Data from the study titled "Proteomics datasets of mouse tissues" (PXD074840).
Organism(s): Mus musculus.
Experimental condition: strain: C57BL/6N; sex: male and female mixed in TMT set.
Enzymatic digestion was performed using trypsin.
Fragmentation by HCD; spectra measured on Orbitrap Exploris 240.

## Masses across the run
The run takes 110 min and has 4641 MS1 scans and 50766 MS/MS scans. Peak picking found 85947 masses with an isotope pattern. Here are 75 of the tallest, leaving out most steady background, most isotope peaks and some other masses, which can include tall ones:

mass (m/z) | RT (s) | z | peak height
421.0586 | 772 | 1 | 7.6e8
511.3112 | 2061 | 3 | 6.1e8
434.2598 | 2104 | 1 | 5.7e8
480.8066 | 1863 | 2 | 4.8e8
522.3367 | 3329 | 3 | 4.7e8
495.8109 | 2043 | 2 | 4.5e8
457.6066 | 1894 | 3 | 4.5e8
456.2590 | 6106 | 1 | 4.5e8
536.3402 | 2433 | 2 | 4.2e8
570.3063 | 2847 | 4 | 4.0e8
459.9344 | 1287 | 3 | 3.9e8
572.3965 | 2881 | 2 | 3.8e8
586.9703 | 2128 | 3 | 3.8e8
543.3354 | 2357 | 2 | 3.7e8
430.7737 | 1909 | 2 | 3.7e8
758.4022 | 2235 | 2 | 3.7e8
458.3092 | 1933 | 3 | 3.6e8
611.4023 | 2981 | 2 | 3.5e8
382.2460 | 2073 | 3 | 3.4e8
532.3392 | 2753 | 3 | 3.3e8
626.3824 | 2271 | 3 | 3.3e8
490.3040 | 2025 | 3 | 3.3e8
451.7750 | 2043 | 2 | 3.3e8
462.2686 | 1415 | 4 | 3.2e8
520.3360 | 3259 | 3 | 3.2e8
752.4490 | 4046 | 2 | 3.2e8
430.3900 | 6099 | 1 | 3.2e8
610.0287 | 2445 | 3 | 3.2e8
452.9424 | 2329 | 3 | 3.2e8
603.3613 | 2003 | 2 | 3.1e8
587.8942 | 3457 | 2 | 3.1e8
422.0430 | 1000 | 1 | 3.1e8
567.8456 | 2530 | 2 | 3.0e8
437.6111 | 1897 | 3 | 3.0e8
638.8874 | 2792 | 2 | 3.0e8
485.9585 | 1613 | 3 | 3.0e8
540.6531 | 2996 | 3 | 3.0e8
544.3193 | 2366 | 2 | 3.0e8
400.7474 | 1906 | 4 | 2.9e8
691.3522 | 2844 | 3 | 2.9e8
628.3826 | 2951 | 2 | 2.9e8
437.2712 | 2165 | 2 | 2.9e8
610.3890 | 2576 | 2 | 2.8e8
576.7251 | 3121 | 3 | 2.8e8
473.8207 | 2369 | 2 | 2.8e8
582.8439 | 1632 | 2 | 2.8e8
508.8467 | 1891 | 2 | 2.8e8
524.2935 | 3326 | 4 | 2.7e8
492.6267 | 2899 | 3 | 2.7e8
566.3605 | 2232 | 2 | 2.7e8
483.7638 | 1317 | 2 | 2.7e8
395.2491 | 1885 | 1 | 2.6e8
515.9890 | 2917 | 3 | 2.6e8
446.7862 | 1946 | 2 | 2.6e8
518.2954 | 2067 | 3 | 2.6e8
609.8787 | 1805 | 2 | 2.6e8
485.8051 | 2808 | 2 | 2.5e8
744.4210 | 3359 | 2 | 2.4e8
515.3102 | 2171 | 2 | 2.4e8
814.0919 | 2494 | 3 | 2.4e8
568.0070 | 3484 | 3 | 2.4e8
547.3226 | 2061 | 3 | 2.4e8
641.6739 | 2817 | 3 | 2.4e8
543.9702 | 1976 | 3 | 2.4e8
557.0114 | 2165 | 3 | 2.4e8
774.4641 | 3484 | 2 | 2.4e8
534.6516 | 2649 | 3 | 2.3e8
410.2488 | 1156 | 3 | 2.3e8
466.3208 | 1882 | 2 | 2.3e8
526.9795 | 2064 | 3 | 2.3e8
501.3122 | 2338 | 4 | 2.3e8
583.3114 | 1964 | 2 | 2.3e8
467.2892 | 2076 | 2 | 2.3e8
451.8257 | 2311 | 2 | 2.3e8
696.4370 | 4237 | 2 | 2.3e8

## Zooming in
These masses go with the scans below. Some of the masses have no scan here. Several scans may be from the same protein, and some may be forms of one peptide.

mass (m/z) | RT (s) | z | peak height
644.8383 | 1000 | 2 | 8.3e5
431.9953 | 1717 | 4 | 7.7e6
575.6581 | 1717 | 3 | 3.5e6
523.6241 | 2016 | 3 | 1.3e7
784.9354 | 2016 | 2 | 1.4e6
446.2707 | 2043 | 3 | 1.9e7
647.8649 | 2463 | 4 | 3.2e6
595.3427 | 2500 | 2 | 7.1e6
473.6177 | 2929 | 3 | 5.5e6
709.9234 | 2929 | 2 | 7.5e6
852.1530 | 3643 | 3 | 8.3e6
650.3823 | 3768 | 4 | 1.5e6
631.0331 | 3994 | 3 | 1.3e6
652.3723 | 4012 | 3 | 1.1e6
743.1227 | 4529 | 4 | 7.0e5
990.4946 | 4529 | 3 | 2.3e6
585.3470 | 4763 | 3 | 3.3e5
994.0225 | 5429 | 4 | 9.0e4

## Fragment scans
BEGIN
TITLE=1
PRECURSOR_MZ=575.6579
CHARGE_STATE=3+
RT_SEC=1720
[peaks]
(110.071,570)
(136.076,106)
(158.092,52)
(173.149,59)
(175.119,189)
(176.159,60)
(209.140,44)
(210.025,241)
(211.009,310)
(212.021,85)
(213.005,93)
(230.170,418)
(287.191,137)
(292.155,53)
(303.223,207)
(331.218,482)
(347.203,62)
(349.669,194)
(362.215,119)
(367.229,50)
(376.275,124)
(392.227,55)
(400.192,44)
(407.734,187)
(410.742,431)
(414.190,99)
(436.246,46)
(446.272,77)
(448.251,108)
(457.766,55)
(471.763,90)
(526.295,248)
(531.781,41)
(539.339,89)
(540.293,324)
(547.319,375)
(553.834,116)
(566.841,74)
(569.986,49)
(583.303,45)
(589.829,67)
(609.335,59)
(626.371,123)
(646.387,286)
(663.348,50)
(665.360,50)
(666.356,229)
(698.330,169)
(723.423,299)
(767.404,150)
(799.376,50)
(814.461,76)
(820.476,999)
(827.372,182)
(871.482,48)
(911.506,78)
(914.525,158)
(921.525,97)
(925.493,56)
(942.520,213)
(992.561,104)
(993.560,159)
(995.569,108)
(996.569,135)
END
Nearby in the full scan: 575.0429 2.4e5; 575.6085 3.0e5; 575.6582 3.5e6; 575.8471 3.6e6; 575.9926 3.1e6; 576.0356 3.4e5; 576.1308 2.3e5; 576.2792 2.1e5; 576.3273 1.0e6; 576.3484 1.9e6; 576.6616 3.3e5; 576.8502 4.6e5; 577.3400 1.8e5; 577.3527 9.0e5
Candidate: [+229.1629]-RLAEDGAHVVVSSR (0.99)
Protein: Dehydrogenase/reductase SDR family member 4 (Dhrs4, Q99LB2)
Peak annotations:
175.119 → y1
448.251 → y4
547.319 → y5
646.387 → y6
392.227 → y7^2
911.506 → y9
814.461 → b5
407.734 → b5^2
871.482 → b6
436.246 → b6^2
942.520 → b7
471.763 → b7^2
540.293 → b8^2
589.829 → b9^2
158.092 → y1-NH3
925.493 → b7-NH3
531.781 → b8-NH3^2
914.525 → a7
569.986 → precursor-NH3^3
110.071 → imm H
230.170 → tag ion

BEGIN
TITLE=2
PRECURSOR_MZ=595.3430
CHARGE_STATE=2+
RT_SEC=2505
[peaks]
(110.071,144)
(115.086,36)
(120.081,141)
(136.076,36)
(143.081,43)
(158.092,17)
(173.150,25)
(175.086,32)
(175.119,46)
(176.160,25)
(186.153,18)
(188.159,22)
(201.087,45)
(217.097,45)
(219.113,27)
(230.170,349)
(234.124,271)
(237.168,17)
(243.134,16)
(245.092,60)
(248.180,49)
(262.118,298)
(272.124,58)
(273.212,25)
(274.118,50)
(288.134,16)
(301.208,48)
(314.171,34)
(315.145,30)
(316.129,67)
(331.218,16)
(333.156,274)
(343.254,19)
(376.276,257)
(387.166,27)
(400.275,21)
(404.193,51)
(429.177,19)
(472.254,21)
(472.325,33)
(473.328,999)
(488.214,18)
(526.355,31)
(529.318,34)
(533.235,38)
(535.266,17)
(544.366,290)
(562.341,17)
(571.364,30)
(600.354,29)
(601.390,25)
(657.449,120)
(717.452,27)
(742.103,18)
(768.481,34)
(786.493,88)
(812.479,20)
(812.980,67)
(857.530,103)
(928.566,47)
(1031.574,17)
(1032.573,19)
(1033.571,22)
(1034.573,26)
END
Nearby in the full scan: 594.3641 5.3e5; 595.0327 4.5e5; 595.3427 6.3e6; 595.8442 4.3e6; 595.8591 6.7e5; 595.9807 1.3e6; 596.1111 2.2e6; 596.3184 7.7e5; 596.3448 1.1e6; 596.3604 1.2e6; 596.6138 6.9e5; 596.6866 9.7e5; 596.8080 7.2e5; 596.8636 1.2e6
Candidate: NFAAELAPK[+229.1629] (0.99)
Protein: Dehydrogenase/reductase SDR family member 4 (Dhrs4, Q99LB2)
Peak annotations:
376.276 → y1
473.328 → y2
544.366 → y3
657.449 → y4
786.493 → y5
857.530 → y6
928.566 → y7
262.118 → b2
333.156 → b3
404.193 → b4
533.235 → b5
526.355 → y3-H2O
768.481 → y5-H2O
529.318 → y8-H2O^2
245.092 → b2-NH3
315.145 → b3-H2O
316.129 → b3-NH3
387.166 → b4-NH3
234.124 → a2
115.086 → internal AA-CO
143.081 → internal AA
201.087 → internal AE
219.113 → internal FA
243.134 → internal EL
272.124 → internal AAE
314.171 → internal AEL
120.081 → imm F
230.170 → tag ion

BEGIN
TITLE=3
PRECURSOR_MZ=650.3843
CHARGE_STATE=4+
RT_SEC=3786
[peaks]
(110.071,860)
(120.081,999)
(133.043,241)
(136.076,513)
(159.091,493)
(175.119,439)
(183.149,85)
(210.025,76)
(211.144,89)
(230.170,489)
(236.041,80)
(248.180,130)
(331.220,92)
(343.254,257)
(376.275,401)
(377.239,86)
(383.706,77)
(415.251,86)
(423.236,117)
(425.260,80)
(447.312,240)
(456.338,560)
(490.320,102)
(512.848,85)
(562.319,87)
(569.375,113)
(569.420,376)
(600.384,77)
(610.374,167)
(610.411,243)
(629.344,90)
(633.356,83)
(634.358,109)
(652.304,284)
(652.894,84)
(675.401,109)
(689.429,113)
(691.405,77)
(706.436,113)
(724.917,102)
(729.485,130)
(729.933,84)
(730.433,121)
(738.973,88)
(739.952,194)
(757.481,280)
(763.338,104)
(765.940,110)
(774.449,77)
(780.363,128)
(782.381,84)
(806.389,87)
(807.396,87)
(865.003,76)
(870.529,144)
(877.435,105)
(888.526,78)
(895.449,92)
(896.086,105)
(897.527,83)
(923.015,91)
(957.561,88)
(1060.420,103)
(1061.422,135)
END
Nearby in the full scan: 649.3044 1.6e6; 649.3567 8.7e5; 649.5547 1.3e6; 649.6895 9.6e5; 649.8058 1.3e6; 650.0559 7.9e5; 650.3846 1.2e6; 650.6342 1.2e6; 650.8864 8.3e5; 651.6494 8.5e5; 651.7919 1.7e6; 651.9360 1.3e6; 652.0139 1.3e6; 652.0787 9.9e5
Candidate: [+229.1629]-LIIWDSYTTNK[+229.1629]VHAIPLR (0.99)
Protein: Guanine nucleotide-binding protein G(I)/G(S)/G(T) subunit beta-2 (Gnb2, P62880) (or a close relative)
Peak annotations:
175.119 → y1
569.375 → y5
706.436 → y6
689.429 → y10^2
739.952 → y11^2
865.003 → y13^2
343.254 → b1
456.338 → b2
569.420 → b3
870.529 → b5
957.561 → b6
110.071 → imm H
136.076 → imm Y
159.091 → imm W
230.170 → tag ion

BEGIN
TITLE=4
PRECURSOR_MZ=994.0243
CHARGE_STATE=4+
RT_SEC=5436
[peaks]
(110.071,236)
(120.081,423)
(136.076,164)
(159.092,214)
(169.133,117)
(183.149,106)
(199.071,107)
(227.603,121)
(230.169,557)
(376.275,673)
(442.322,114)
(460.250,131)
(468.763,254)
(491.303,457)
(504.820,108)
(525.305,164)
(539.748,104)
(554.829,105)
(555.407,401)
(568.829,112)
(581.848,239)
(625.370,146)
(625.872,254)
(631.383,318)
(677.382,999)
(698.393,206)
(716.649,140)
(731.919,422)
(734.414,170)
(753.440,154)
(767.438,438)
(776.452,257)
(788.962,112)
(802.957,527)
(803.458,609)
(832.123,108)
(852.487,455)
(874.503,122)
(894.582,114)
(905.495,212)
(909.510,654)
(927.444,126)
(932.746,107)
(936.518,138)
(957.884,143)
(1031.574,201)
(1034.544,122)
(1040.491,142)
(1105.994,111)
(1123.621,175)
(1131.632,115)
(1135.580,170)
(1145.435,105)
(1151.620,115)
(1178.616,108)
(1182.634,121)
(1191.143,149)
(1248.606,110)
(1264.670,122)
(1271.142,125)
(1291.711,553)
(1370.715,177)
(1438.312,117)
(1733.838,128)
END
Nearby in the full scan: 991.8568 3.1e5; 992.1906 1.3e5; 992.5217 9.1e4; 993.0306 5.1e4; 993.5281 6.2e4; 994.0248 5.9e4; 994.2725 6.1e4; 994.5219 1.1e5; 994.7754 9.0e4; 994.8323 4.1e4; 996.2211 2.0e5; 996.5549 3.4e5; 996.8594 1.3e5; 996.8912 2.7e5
Candidate: [+229.1629]-RHQGIDILVSNAAVNPFFGNLMDVTEEVWDK[+229.1629] (0.99)
Protein: Dehydrogenase/reductase SDR family member 4 (Dhrs4, Q99LB2)
Peak annotations:
376.275 → y1
491.303 → y2
677.382 → y3
776.452 → y4
905.495 → y5
1034.544 → y6
1135.580 → y7
936.518 → b6
468.763 → b6^2
525.305 → b7^2
581.848 → b8^2
631.383 → b9^2
731.919 → b11^2
767.438 → b12^2
802.957 → b13^2
852.487 → b14^2
909.510 → b15^2
1031.574 → b17^2
460.250 → b6-NH3^2
110.071 → imm H
120.081 → imm F
159.092 → imm W
230.169 → tag ion
803.458 → b13^2 iso1

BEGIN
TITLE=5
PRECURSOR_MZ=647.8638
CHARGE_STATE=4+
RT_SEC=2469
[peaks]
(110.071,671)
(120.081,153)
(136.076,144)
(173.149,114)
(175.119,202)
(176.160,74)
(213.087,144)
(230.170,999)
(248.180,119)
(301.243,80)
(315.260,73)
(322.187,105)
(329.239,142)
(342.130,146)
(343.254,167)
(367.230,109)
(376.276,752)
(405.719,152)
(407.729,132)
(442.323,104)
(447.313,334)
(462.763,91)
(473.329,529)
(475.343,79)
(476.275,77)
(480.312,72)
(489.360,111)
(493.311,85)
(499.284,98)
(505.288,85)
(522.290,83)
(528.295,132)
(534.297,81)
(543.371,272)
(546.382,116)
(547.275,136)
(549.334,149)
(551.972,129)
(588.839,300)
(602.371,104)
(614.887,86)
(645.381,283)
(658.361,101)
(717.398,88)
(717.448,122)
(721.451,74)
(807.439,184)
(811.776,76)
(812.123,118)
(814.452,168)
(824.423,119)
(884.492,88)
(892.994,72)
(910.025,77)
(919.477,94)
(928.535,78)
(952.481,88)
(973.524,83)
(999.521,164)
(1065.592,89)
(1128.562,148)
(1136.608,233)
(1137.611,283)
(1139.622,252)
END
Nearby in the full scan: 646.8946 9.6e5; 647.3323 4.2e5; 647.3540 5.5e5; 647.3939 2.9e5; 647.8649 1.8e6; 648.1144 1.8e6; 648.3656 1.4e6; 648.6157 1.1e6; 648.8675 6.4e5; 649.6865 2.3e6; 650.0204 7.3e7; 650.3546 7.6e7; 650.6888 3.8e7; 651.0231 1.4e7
Candidate: [+229.1629]-K[+229.1629]EMISELHSSAAEGNVAK[+229.1629] (0.99)
Protein: NAD-capped RNA hydrolase NUDT12 (Nudt12, Q9DCN1)
Peak annotations:
376.276 → y1
447.313 → y2
546.382 → y3
717.448 → y5
588.839 → b6^2
645.381 → b7^2
476.275 → b8^3
505.288 → b9^3
534.297 → b10^3
110.071 → imm H
230.170 → tag ion

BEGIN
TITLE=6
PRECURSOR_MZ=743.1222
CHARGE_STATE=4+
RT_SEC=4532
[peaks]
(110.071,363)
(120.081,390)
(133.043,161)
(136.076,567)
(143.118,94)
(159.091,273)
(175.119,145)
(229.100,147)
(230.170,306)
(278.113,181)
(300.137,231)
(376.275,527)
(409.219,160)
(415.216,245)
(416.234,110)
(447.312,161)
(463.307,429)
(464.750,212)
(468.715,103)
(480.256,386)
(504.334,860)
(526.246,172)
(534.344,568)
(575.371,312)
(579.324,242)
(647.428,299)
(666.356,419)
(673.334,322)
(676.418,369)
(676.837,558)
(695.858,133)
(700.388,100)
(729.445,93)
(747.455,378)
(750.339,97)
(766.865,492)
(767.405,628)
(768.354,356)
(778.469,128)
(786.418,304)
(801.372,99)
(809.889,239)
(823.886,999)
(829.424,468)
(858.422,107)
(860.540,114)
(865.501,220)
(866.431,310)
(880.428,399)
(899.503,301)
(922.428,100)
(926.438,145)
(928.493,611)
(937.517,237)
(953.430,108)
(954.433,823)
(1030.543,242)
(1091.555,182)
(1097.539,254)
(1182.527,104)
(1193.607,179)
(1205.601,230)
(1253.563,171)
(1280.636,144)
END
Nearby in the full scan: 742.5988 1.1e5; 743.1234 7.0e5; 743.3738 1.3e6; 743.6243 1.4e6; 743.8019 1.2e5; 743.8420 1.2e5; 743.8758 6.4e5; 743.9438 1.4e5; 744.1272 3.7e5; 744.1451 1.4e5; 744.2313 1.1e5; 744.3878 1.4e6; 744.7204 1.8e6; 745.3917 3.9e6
Candidate: [+229.1629]-ADQELLMYSHDNIIC[+57.0215]GITSVAFSR (0.99)
Protein: Guanine nucleotide-binding protein G(I)/G(S)/G(T) subunit beta-2 (Gnb2, P62880)
Peak annotations:
175.119 → y1
409.219 → y3
480.256 → y4
579.324 → y5
666.356 → y6
767.405 → y7
937.517 → y9
1097.539 → y10
416.234 → b2
673.334 → b4
786.418 → b5
899.503 → b6
1030.543 → b7
1193.607 → b8
1280.636 → b9
766.865 → b11^2
823.886 → b12^2
880.428 → b13^2
110.071 → imm H
120.081 → imm F
133.043 → imm C(cam)
136.076 → imm Y
230.170 → tag ion

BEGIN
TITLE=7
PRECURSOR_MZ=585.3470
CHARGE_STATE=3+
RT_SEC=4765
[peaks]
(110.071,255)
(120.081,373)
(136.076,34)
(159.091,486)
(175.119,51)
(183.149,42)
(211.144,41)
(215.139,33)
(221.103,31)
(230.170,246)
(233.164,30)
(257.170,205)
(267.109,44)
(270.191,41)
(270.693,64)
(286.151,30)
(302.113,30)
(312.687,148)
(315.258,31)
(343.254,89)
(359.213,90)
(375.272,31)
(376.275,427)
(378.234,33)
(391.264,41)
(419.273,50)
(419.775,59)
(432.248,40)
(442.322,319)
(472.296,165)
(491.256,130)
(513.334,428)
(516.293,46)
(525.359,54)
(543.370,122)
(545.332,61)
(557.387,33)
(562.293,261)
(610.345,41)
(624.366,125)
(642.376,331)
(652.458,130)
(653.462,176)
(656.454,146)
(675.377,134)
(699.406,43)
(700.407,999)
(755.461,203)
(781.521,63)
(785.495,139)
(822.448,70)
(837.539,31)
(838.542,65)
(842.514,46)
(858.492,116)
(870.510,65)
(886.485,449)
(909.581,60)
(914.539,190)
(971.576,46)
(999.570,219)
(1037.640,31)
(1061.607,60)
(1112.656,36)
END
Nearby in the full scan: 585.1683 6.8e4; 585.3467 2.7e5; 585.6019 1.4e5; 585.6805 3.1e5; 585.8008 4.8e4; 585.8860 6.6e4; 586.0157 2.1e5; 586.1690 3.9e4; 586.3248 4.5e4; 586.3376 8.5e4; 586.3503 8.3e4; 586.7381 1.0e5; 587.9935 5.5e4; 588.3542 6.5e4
Candidate: [+229.1629]-ELIDWLIEHK[+229.1629] (0.99)
Protein: DEP domain-containing mTOR-interacting protein (Deptor, Q570Y9)
Peak annotations:
376.275 → y1
513.334 → y2
257.170 → y2^2
642.376 → y3
755.461 → y4
378.234 → y4^2
359.213 → b1
472.296 → b2
700.407 → b4
886.485 → b5
999.570 → b6
1112.656 → b7
624.366 → y3-H2O
312.687 → y3-H2O^2
557.387 → a3
858.492 → a5
971.576 → a6
267.109 → internal EH
302.113 → internal DW
110.071 → imm H
159.091 → imm W
230.170 → tag ion

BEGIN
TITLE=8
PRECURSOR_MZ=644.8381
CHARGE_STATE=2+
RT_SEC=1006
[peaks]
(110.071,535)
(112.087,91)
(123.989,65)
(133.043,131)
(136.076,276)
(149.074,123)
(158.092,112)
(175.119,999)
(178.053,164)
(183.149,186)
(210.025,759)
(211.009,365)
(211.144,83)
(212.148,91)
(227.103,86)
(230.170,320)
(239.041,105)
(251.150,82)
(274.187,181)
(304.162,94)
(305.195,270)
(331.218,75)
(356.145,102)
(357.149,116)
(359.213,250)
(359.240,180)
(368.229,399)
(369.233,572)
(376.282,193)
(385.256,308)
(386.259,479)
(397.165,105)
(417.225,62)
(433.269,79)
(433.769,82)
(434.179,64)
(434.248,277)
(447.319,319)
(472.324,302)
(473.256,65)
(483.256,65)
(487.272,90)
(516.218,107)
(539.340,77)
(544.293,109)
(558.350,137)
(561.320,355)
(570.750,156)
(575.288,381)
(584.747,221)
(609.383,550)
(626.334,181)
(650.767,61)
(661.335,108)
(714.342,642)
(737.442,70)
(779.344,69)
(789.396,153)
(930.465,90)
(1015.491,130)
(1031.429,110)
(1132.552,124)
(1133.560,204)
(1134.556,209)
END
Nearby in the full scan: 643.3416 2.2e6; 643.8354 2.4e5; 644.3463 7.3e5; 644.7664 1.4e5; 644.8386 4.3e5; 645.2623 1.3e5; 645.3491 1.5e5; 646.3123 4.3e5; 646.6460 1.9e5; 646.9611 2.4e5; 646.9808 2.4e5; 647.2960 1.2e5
Candidate: [+229.1629]-ESSQQPEVR (0.99)
Protein: NAD-capped RNA hydrolase NUDT12 (Nudt12, Q9DCN1)
Peak annotations:
175.119 → y1
274.187 → y2
930.465 → y8
359.213 → b1
661.335 → b4
789.396 → b5
1015.491 → b7
158.092 → y1-NH3
483.256 → y4-NH3
331.218 → a1
112.087 → imm R-NH3
230.170 → tag ion

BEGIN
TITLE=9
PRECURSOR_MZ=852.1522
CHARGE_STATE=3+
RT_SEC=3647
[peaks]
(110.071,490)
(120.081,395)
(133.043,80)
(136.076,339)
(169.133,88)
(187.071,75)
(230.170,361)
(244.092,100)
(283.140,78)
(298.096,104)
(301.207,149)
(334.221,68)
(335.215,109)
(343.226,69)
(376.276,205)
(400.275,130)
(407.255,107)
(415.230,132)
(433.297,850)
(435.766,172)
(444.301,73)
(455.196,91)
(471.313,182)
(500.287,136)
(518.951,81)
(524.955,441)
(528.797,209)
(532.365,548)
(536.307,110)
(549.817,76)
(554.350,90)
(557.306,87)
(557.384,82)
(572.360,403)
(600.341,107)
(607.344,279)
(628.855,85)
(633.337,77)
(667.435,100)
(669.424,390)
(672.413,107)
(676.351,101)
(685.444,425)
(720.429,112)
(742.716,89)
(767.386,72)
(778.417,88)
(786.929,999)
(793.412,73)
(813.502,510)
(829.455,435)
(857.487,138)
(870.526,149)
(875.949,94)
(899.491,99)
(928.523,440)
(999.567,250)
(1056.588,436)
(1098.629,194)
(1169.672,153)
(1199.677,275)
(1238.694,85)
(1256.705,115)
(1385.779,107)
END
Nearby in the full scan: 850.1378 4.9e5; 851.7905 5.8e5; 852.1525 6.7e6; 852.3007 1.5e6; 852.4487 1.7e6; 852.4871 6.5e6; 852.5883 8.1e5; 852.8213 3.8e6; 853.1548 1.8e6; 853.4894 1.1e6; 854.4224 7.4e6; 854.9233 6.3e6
Candidate: [+229.1629]-AVATLQGEGLSVTGIVC[+57.0215]HVGK[+229.1629] (0.99)
Protein: Dehydrogenase/reductase SDR family member 4 (Dhrs4, Q99LB2)
Peak annotations:
376.276 → y1
433.297 → y2
532.365 → y3
669.424 → y4
335.215 → y4^2
829.455 → y5
415.230 → y5^2
928.523 → y6
1098.629 → y8
549.817 → y8^2
1199.677 → y9
600.341 → y9^2
1385.779 → y11
301.207 → b1
400.275 → b2
471.313 → b3
572.360 → b4
685.444 → b5
813.502 → b6
870.526 → b7
999.567 → b8
1056.588 → b9
1169.672 → b10
1256.705 → b11
554.350 → b4-H2O
667.435 → b5-H2O
1238.694 → b11-H2O
187.071 → internal GE
244.092 → internal GEG
298.096 → internal C[+57.0215]H
110.071 → imm H
133.043 → imm C(cam)
230.170 → tag ion

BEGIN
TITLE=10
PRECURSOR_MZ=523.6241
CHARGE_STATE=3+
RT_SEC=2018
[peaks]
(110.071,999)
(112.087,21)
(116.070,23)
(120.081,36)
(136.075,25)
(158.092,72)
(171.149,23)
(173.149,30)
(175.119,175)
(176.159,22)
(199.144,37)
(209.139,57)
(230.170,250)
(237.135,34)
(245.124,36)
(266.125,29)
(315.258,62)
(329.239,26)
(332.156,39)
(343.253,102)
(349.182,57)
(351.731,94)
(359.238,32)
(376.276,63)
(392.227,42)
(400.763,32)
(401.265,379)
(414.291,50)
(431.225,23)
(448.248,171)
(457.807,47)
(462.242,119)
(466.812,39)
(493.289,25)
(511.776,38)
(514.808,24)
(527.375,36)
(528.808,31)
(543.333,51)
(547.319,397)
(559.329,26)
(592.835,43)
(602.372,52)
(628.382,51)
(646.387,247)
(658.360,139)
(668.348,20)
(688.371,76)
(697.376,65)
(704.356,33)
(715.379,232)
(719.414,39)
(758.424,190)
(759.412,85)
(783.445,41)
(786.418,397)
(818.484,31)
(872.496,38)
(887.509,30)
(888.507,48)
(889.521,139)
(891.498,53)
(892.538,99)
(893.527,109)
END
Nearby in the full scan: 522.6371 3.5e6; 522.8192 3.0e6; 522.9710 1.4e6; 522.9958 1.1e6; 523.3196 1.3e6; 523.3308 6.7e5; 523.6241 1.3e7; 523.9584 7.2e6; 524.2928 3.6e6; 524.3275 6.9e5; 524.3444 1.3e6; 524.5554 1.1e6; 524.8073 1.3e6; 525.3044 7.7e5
Compared with scan 1, this peptide measures about 156.10 Da lighter. The peaks in common include that scan's y1, y4, y5, y6 and y7^2. Shifted by that mass, divided by the ion's charge: scan 1's b5 to 658.360 (b4 here), b6 to 715.379 (b5 here), b7 to 786.418 (b6 here), b8^2 to 462.242 (b7^2 here), b9^2 to 511.776 (b8^2 here).
Candidate: [+229.1629]-LAEDGAHVVVSSR (0.99)
Protein: Dehydrogenase/reductase SDR family member 4 (Dhrs4, Q99LB2)
Peak annotations:
175.119 → y1
349.182 → y3
448.248 → y4
547.319 → y5
646.387 → y6
783.445 → y7
392.227 → y7^2
343.253 → b1
414.291 → b2
543.333 → b3
658.360 → b4
715.379 → b5
786.418 → b6
462.242 → b7^2
511.776 → b8^2
158.092 → y1-NH3
245.124 → y2-NH3
332.156 → y3-NH3
431.225 → y4-NH3
628.382 → y6-H2O
697.376 → b5-H2O
315.258 → a1
758.424 → a6
171.149 → internal VV-CO
199.144 → internal VV
209.139 → internal HV-CO
237.135 → internal HV
266.125 → internal GAH
110.071 → imm H
112.087 → imm R-NH3
230.170 → tag ion

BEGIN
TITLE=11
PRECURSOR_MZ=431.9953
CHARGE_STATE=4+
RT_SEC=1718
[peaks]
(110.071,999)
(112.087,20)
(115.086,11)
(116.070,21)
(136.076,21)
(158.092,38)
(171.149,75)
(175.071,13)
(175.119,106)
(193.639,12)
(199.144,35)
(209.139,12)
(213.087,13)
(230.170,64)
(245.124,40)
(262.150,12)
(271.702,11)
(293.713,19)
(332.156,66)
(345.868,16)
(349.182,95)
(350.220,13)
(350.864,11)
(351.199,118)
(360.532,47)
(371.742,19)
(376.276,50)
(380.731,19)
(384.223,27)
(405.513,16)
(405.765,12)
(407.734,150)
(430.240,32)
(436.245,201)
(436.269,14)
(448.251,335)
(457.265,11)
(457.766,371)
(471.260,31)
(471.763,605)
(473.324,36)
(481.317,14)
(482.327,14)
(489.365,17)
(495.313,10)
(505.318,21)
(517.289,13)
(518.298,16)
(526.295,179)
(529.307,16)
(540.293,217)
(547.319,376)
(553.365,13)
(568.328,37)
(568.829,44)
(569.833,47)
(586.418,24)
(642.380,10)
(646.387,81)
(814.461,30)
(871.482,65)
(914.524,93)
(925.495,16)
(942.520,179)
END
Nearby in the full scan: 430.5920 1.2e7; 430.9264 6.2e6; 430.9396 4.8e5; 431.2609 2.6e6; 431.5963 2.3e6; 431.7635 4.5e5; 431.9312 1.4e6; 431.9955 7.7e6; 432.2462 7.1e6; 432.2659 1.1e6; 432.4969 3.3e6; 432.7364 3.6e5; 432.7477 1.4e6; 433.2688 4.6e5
The same neutral mass as scan 1, at another charge and at about the same time. Shared peaks include scan 1's b6^2, b7, b7^2, b8^2, y1, y4, y5 and y6.
Candidate: [+229.1629]-RLAEDGAHVVVSSR (0.99)
Protein: Dehydrogenase/reductase SDR family member 4 (Dhrs4, Q99LB2)
Peak annotations:
175.119 → y1
262.150 → y2
349.182 → y3
448.251 → y4
547.319 → y5
646.387 → y6
193.639 → b1^2
350.220 → b4^2
814.461 → b5
407.734 → b5^2
871.482 → b6
436.245 → b6^2
942.520 → b7
471.763 → b7^2
540.293 → b8^2
360.532 → b8^3
158.092 → y1-NH3
245.124 → y2-NH3
332.156 → y3-NH3
430.240 → y4-H2O
529.307 → y5-H2O
482.327 → b2-NH3
553.365 → b3-NH3
925.495 → b7-NH3
914.524 → a7
171.149 → internal VV-CO
175.071 → internal SS
199.144 → internal VV
110.071 → imm H
112.087 → imm R-NH3
230.170 → tag ion

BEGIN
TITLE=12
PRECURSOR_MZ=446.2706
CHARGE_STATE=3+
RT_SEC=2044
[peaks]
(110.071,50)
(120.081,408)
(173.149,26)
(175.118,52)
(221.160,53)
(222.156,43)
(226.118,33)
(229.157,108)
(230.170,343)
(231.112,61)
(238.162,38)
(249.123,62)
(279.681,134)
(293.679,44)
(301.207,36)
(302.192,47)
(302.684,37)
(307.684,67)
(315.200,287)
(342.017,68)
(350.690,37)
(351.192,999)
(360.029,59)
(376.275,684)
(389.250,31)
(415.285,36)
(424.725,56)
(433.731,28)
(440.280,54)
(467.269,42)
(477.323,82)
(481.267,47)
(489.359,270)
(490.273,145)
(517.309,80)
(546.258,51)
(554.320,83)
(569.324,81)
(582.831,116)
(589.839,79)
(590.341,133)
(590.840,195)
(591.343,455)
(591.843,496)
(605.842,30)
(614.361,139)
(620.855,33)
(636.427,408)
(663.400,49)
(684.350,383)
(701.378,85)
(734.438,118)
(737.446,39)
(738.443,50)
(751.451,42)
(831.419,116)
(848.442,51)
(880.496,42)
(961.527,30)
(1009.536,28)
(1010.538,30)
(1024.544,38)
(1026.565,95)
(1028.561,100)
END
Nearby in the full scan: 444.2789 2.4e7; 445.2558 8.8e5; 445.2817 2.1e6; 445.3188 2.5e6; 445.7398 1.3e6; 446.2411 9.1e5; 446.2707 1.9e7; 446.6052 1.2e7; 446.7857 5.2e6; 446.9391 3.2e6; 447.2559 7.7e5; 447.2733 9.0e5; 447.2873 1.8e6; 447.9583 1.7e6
Candidate: [+229.1629]-AREDFIK[+229.1629] (0.99)
Protein: Dehydrogenase/reductase SDR family member 4 (Dhrs4, Q99LB2)
Peak annotations:
376.275 → y1
489.359 → y2
636.427 → y3
751.451 → y4
880.496 → y5
301.207 → b1
229.157 → b2^2
293.679 → b3^2
701.378 → b4
351.192 → b4^2
848.442 → b5
424.725 → b5^2
961.527 → b6
481.267 → b6^2
440.280 → b2-NH3
569.324 → b3-NH3
684.350 → b4-NH3
831.419 → b5-NH3
120.081 → imm F
230.170 → tag ion

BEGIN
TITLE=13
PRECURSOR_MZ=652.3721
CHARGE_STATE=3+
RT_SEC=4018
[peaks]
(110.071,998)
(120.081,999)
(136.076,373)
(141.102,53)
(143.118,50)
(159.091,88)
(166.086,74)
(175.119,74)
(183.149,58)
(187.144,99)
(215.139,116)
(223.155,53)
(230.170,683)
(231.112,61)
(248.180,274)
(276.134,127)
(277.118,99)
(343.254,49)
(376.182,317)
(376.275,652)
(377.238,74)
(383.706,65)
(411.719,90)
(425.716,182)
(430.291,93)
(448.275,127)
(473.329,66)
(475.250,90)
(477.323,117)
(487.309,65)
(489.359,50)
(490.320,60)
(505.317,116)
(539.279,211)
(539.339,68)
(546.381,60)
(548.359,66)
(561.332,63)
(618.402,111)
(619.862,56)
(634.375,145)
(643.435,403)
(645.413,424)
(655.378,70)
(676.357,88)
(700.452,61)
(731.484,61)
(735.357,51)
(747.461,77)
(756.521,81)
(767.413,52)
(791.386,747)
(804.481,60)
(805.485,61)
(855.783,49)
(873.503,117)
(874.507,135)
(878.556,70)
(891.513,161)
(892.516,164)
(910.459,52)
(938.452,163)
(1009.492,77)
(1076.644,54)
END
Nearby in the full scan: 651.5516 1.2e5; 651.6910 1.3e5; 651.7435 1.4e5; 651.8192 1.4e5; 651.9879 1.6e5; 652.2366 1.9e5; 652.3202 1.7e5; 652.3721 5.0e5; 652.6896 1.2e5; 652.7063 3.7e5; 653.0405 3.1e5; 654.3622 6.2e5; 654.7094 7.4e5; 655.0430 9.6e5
Candidate: [+229.1629]-N[+0.9840]GHPDVVQFLLEK[+229.1629] (0.95)
Protein: NAD-capped RNA hydrolase NUDT12 (Nudt12, Q9DCN1)
Peak annotations:
376.275 → y1
505.317 → y2
618.402 → y3
731.484 → y4
878.556 → y5
539.279 → b3
376.182 → b5^2
425.716 → b6^2
475.250 → b7^2
487.309 → y2-H2O
110.071 → imm H
120.081 → imm F
230.170 → tag ion

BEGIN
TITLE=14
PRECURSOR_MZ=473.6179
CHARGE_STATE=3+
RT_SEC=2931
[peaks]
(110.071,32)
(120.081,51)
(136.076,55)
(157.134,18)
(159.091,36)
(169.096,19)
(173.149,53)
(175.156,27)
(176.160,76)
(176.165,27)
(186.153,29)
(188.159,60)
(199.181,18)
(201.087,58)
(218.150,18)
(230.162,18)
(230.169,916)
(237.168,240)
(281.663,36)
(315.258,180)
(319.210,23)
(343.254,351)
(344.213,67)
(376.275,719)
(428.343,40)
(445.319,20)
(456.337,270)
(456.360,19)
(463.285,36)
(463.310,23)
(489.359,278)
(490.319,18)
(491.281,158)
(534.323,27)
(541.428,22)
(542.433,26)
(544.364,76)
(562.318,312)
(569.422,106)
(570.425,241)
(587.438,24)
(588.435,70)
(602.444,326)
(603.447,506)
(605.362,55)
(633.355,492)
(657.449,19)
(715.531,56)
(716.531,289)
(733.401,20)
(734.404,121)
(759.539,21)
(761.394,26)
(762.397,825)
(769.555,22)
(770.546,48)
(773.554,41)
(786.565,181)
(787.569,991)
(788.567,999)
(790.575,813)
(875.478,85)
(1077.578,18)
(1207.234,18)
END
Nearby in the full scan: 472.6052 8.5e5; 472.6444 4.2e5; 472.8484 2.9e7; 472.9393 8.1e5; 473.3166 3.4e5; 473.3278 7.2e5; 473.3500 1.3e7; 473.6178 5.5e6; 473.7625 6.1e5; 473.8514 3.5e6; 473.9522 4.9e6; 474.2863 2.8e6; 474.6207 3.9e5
Relative to scan 2, this peptide measures about 229.16 Da heavier. Recurring here: scan 2's y1, y3 and y4. Shifted by that mass: scan 2's b2 to 491.281, b3 to 562.318, b4 to 633.355, b5 to 762.397.
Candidate: [+229.1629]-NFAAELAPK[+229.1629] (0.99)
Protein: Dehydrogenase/reductase SDR family member 4 (Dhrs4, Q99LB2)
Peak annotations:
376.275 → y1
237.168 → y2^2
544.364 → y3
657.449 → y4
344.213 → b1
491.281 → b2
562.318 → b3
633.355 → b4
762.397 → b5
875.478 → b6
463.285 → a2
534.323 → a3
605.362 → a4
734.404 → a5
120.081 → imm F
230.169 → tag ion

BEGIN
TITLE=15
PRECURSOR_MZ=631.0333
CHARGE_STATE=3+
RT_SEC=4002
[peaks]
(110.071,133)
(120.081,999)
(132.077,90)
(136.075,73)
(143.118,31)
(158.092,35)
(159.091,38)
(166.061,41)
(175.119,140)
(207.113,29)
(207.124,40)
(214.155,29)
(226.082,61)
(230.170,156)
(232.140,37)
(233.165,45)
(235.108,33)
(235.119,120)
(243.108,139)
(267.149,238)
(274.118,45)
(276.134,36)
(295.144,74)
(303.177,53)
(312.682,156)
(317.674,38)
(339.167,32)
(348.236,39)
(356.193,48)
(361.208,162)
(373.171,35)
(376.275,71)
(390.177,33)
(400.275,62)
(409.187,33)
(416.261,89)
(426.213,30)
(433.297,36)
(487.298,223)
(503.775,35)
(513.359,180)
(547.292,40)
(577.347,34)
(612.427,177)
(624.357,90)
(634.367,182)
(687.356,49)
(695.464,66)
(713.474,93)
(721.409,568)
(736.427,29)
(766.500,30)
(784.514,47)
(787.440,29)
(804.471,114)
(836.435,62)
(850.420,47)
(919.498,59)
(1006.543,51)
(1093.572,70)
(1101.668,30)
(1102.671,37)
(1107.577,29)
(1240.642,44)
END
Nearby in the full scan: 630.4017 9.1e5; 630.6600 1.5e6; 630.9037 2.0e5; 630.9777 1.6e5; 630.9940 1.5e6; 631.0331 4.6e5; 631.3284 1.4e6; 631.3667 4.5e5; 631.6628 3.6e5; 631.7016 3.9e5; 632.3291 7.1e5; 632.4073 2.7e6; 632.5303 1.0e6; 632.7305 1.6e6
Candidate: [+229.1629]-VALVTASTDGIGFAIAR (0.99)
Protein: Dehydrogenase/reductase SDR family member 4 (Dhrs4, Q99LB2)
Peak annotations:
175.119 → y1
577.347 → y5
634.367 → y6
804.471 → y8
919.498 → y9
1107.577 → y11
400.275 → b2
513.359 → b3
612.427 → b4
713.474 → b5
784.514 → b6
158.092 → y1-NH3
787.440 → y8-NH3
695.464 → b5-H2O
766.500 → b6-H2O
276.134 → internal GFA
120.081 → imm F
230.170 → tag ion

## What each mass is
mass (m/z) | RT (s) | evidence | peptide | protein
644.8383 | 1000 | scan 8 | [+229.1629]-ESSQQPEVR | Nudt12
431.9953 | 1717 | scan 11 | [+229.1629]-RLAEDGAHVVVSSR | Dhrs4
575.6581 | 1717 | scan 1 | [+229.1629]-RLAEDGAHVVVSSR | Dhrs4
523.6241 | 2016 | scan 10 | [+229.1629]-LAEDGAHVVVSSR | Dhrs4
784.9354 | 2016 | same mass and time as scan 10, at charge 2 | [+229.1629]-LAEDGAHVVVSSR | Dhrs4
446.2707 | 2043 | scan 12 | [+229.1629]-AREDFIK[+229.1629] | Dhrs4
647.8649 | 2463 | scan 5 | [+229.1629]-K[+229.1629]EMISELHSSAAEGNVAK[+229.1629] | Nudt12
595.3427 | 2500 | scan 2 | NFAAELAPK[+229.1629] | Dhrs4
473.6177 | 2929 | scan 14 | [+229.1629]-NFAAELAPK[+229.1629] | Dhrs4
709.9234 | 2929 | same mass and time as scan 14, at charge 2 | [+229.1629]-NFAAELAPK[+229.1629] | Dhrs4
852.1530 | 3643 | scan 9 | [+229.1629]-AVATLQGEGLSVTGIVC[+57.0215]HVGK[+229.1629] | Dhrs4
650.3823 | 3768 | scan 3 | [+229.1629]-LIIWDSYTTNK[+229.1629]VHAIPLR | Gnb2 (or a close relative)
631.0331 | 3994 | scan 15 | [+229.1629]-VALVTASTDGIGFAIAR | Dhrs4
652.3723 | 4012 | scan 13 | [+229.1629]-N[+0.9840]GHPDVVQFLLEK[+229.1629] | Nudt12
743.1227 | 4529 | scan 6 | [+229.1629]-ADQELLMYSHDNIIC[+57.0215]GITSVAFSR | Gnb2
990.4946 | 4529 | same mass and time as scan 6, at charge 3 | [+229.1629]-ADQELLMYSHDNIIC[+57.0215]GITSVAFSR | Gnb2
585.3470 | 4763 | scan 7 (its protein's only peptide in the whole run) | [+229.1629]-ELIDWLIEHK[+229.1629] | Deptor (rests on one peptide)
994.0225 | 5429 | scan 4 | [+229.1629]-RHQGIDILVSNAAVNPFFGNLMDVTEEVWDK[+229.1629] | Dhrs4

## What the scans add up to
- Scans 1, 2, 4, 9, 10, 11, 12, 14 and 15: 7 peptides of Dehydrogenase/reductase SDR family member 4 (Dhrs4, Q99LB2). These scans cover residues 35-65, 73-93, 107-137, 196-204 and 229-235 of its 279 residues.
- Scans 3 and 6: 2 peptides of Guanine nucleotide-binding protein G(I)/G(S)/G(T) subunit beta-2 (Gnb2, P62880). These scans cover residues 79-96 and 257-280 of its 340 residues. 1 of the peptides could also come from a close relative.
- Scans 5, 8 and 13: 3 peptides of NAD-capped RNA hydrolase NUDT12 (Nudt12, Q9DCN1). These scans cover residues 10-27, 56-68 and 167-175 of its 462 residues.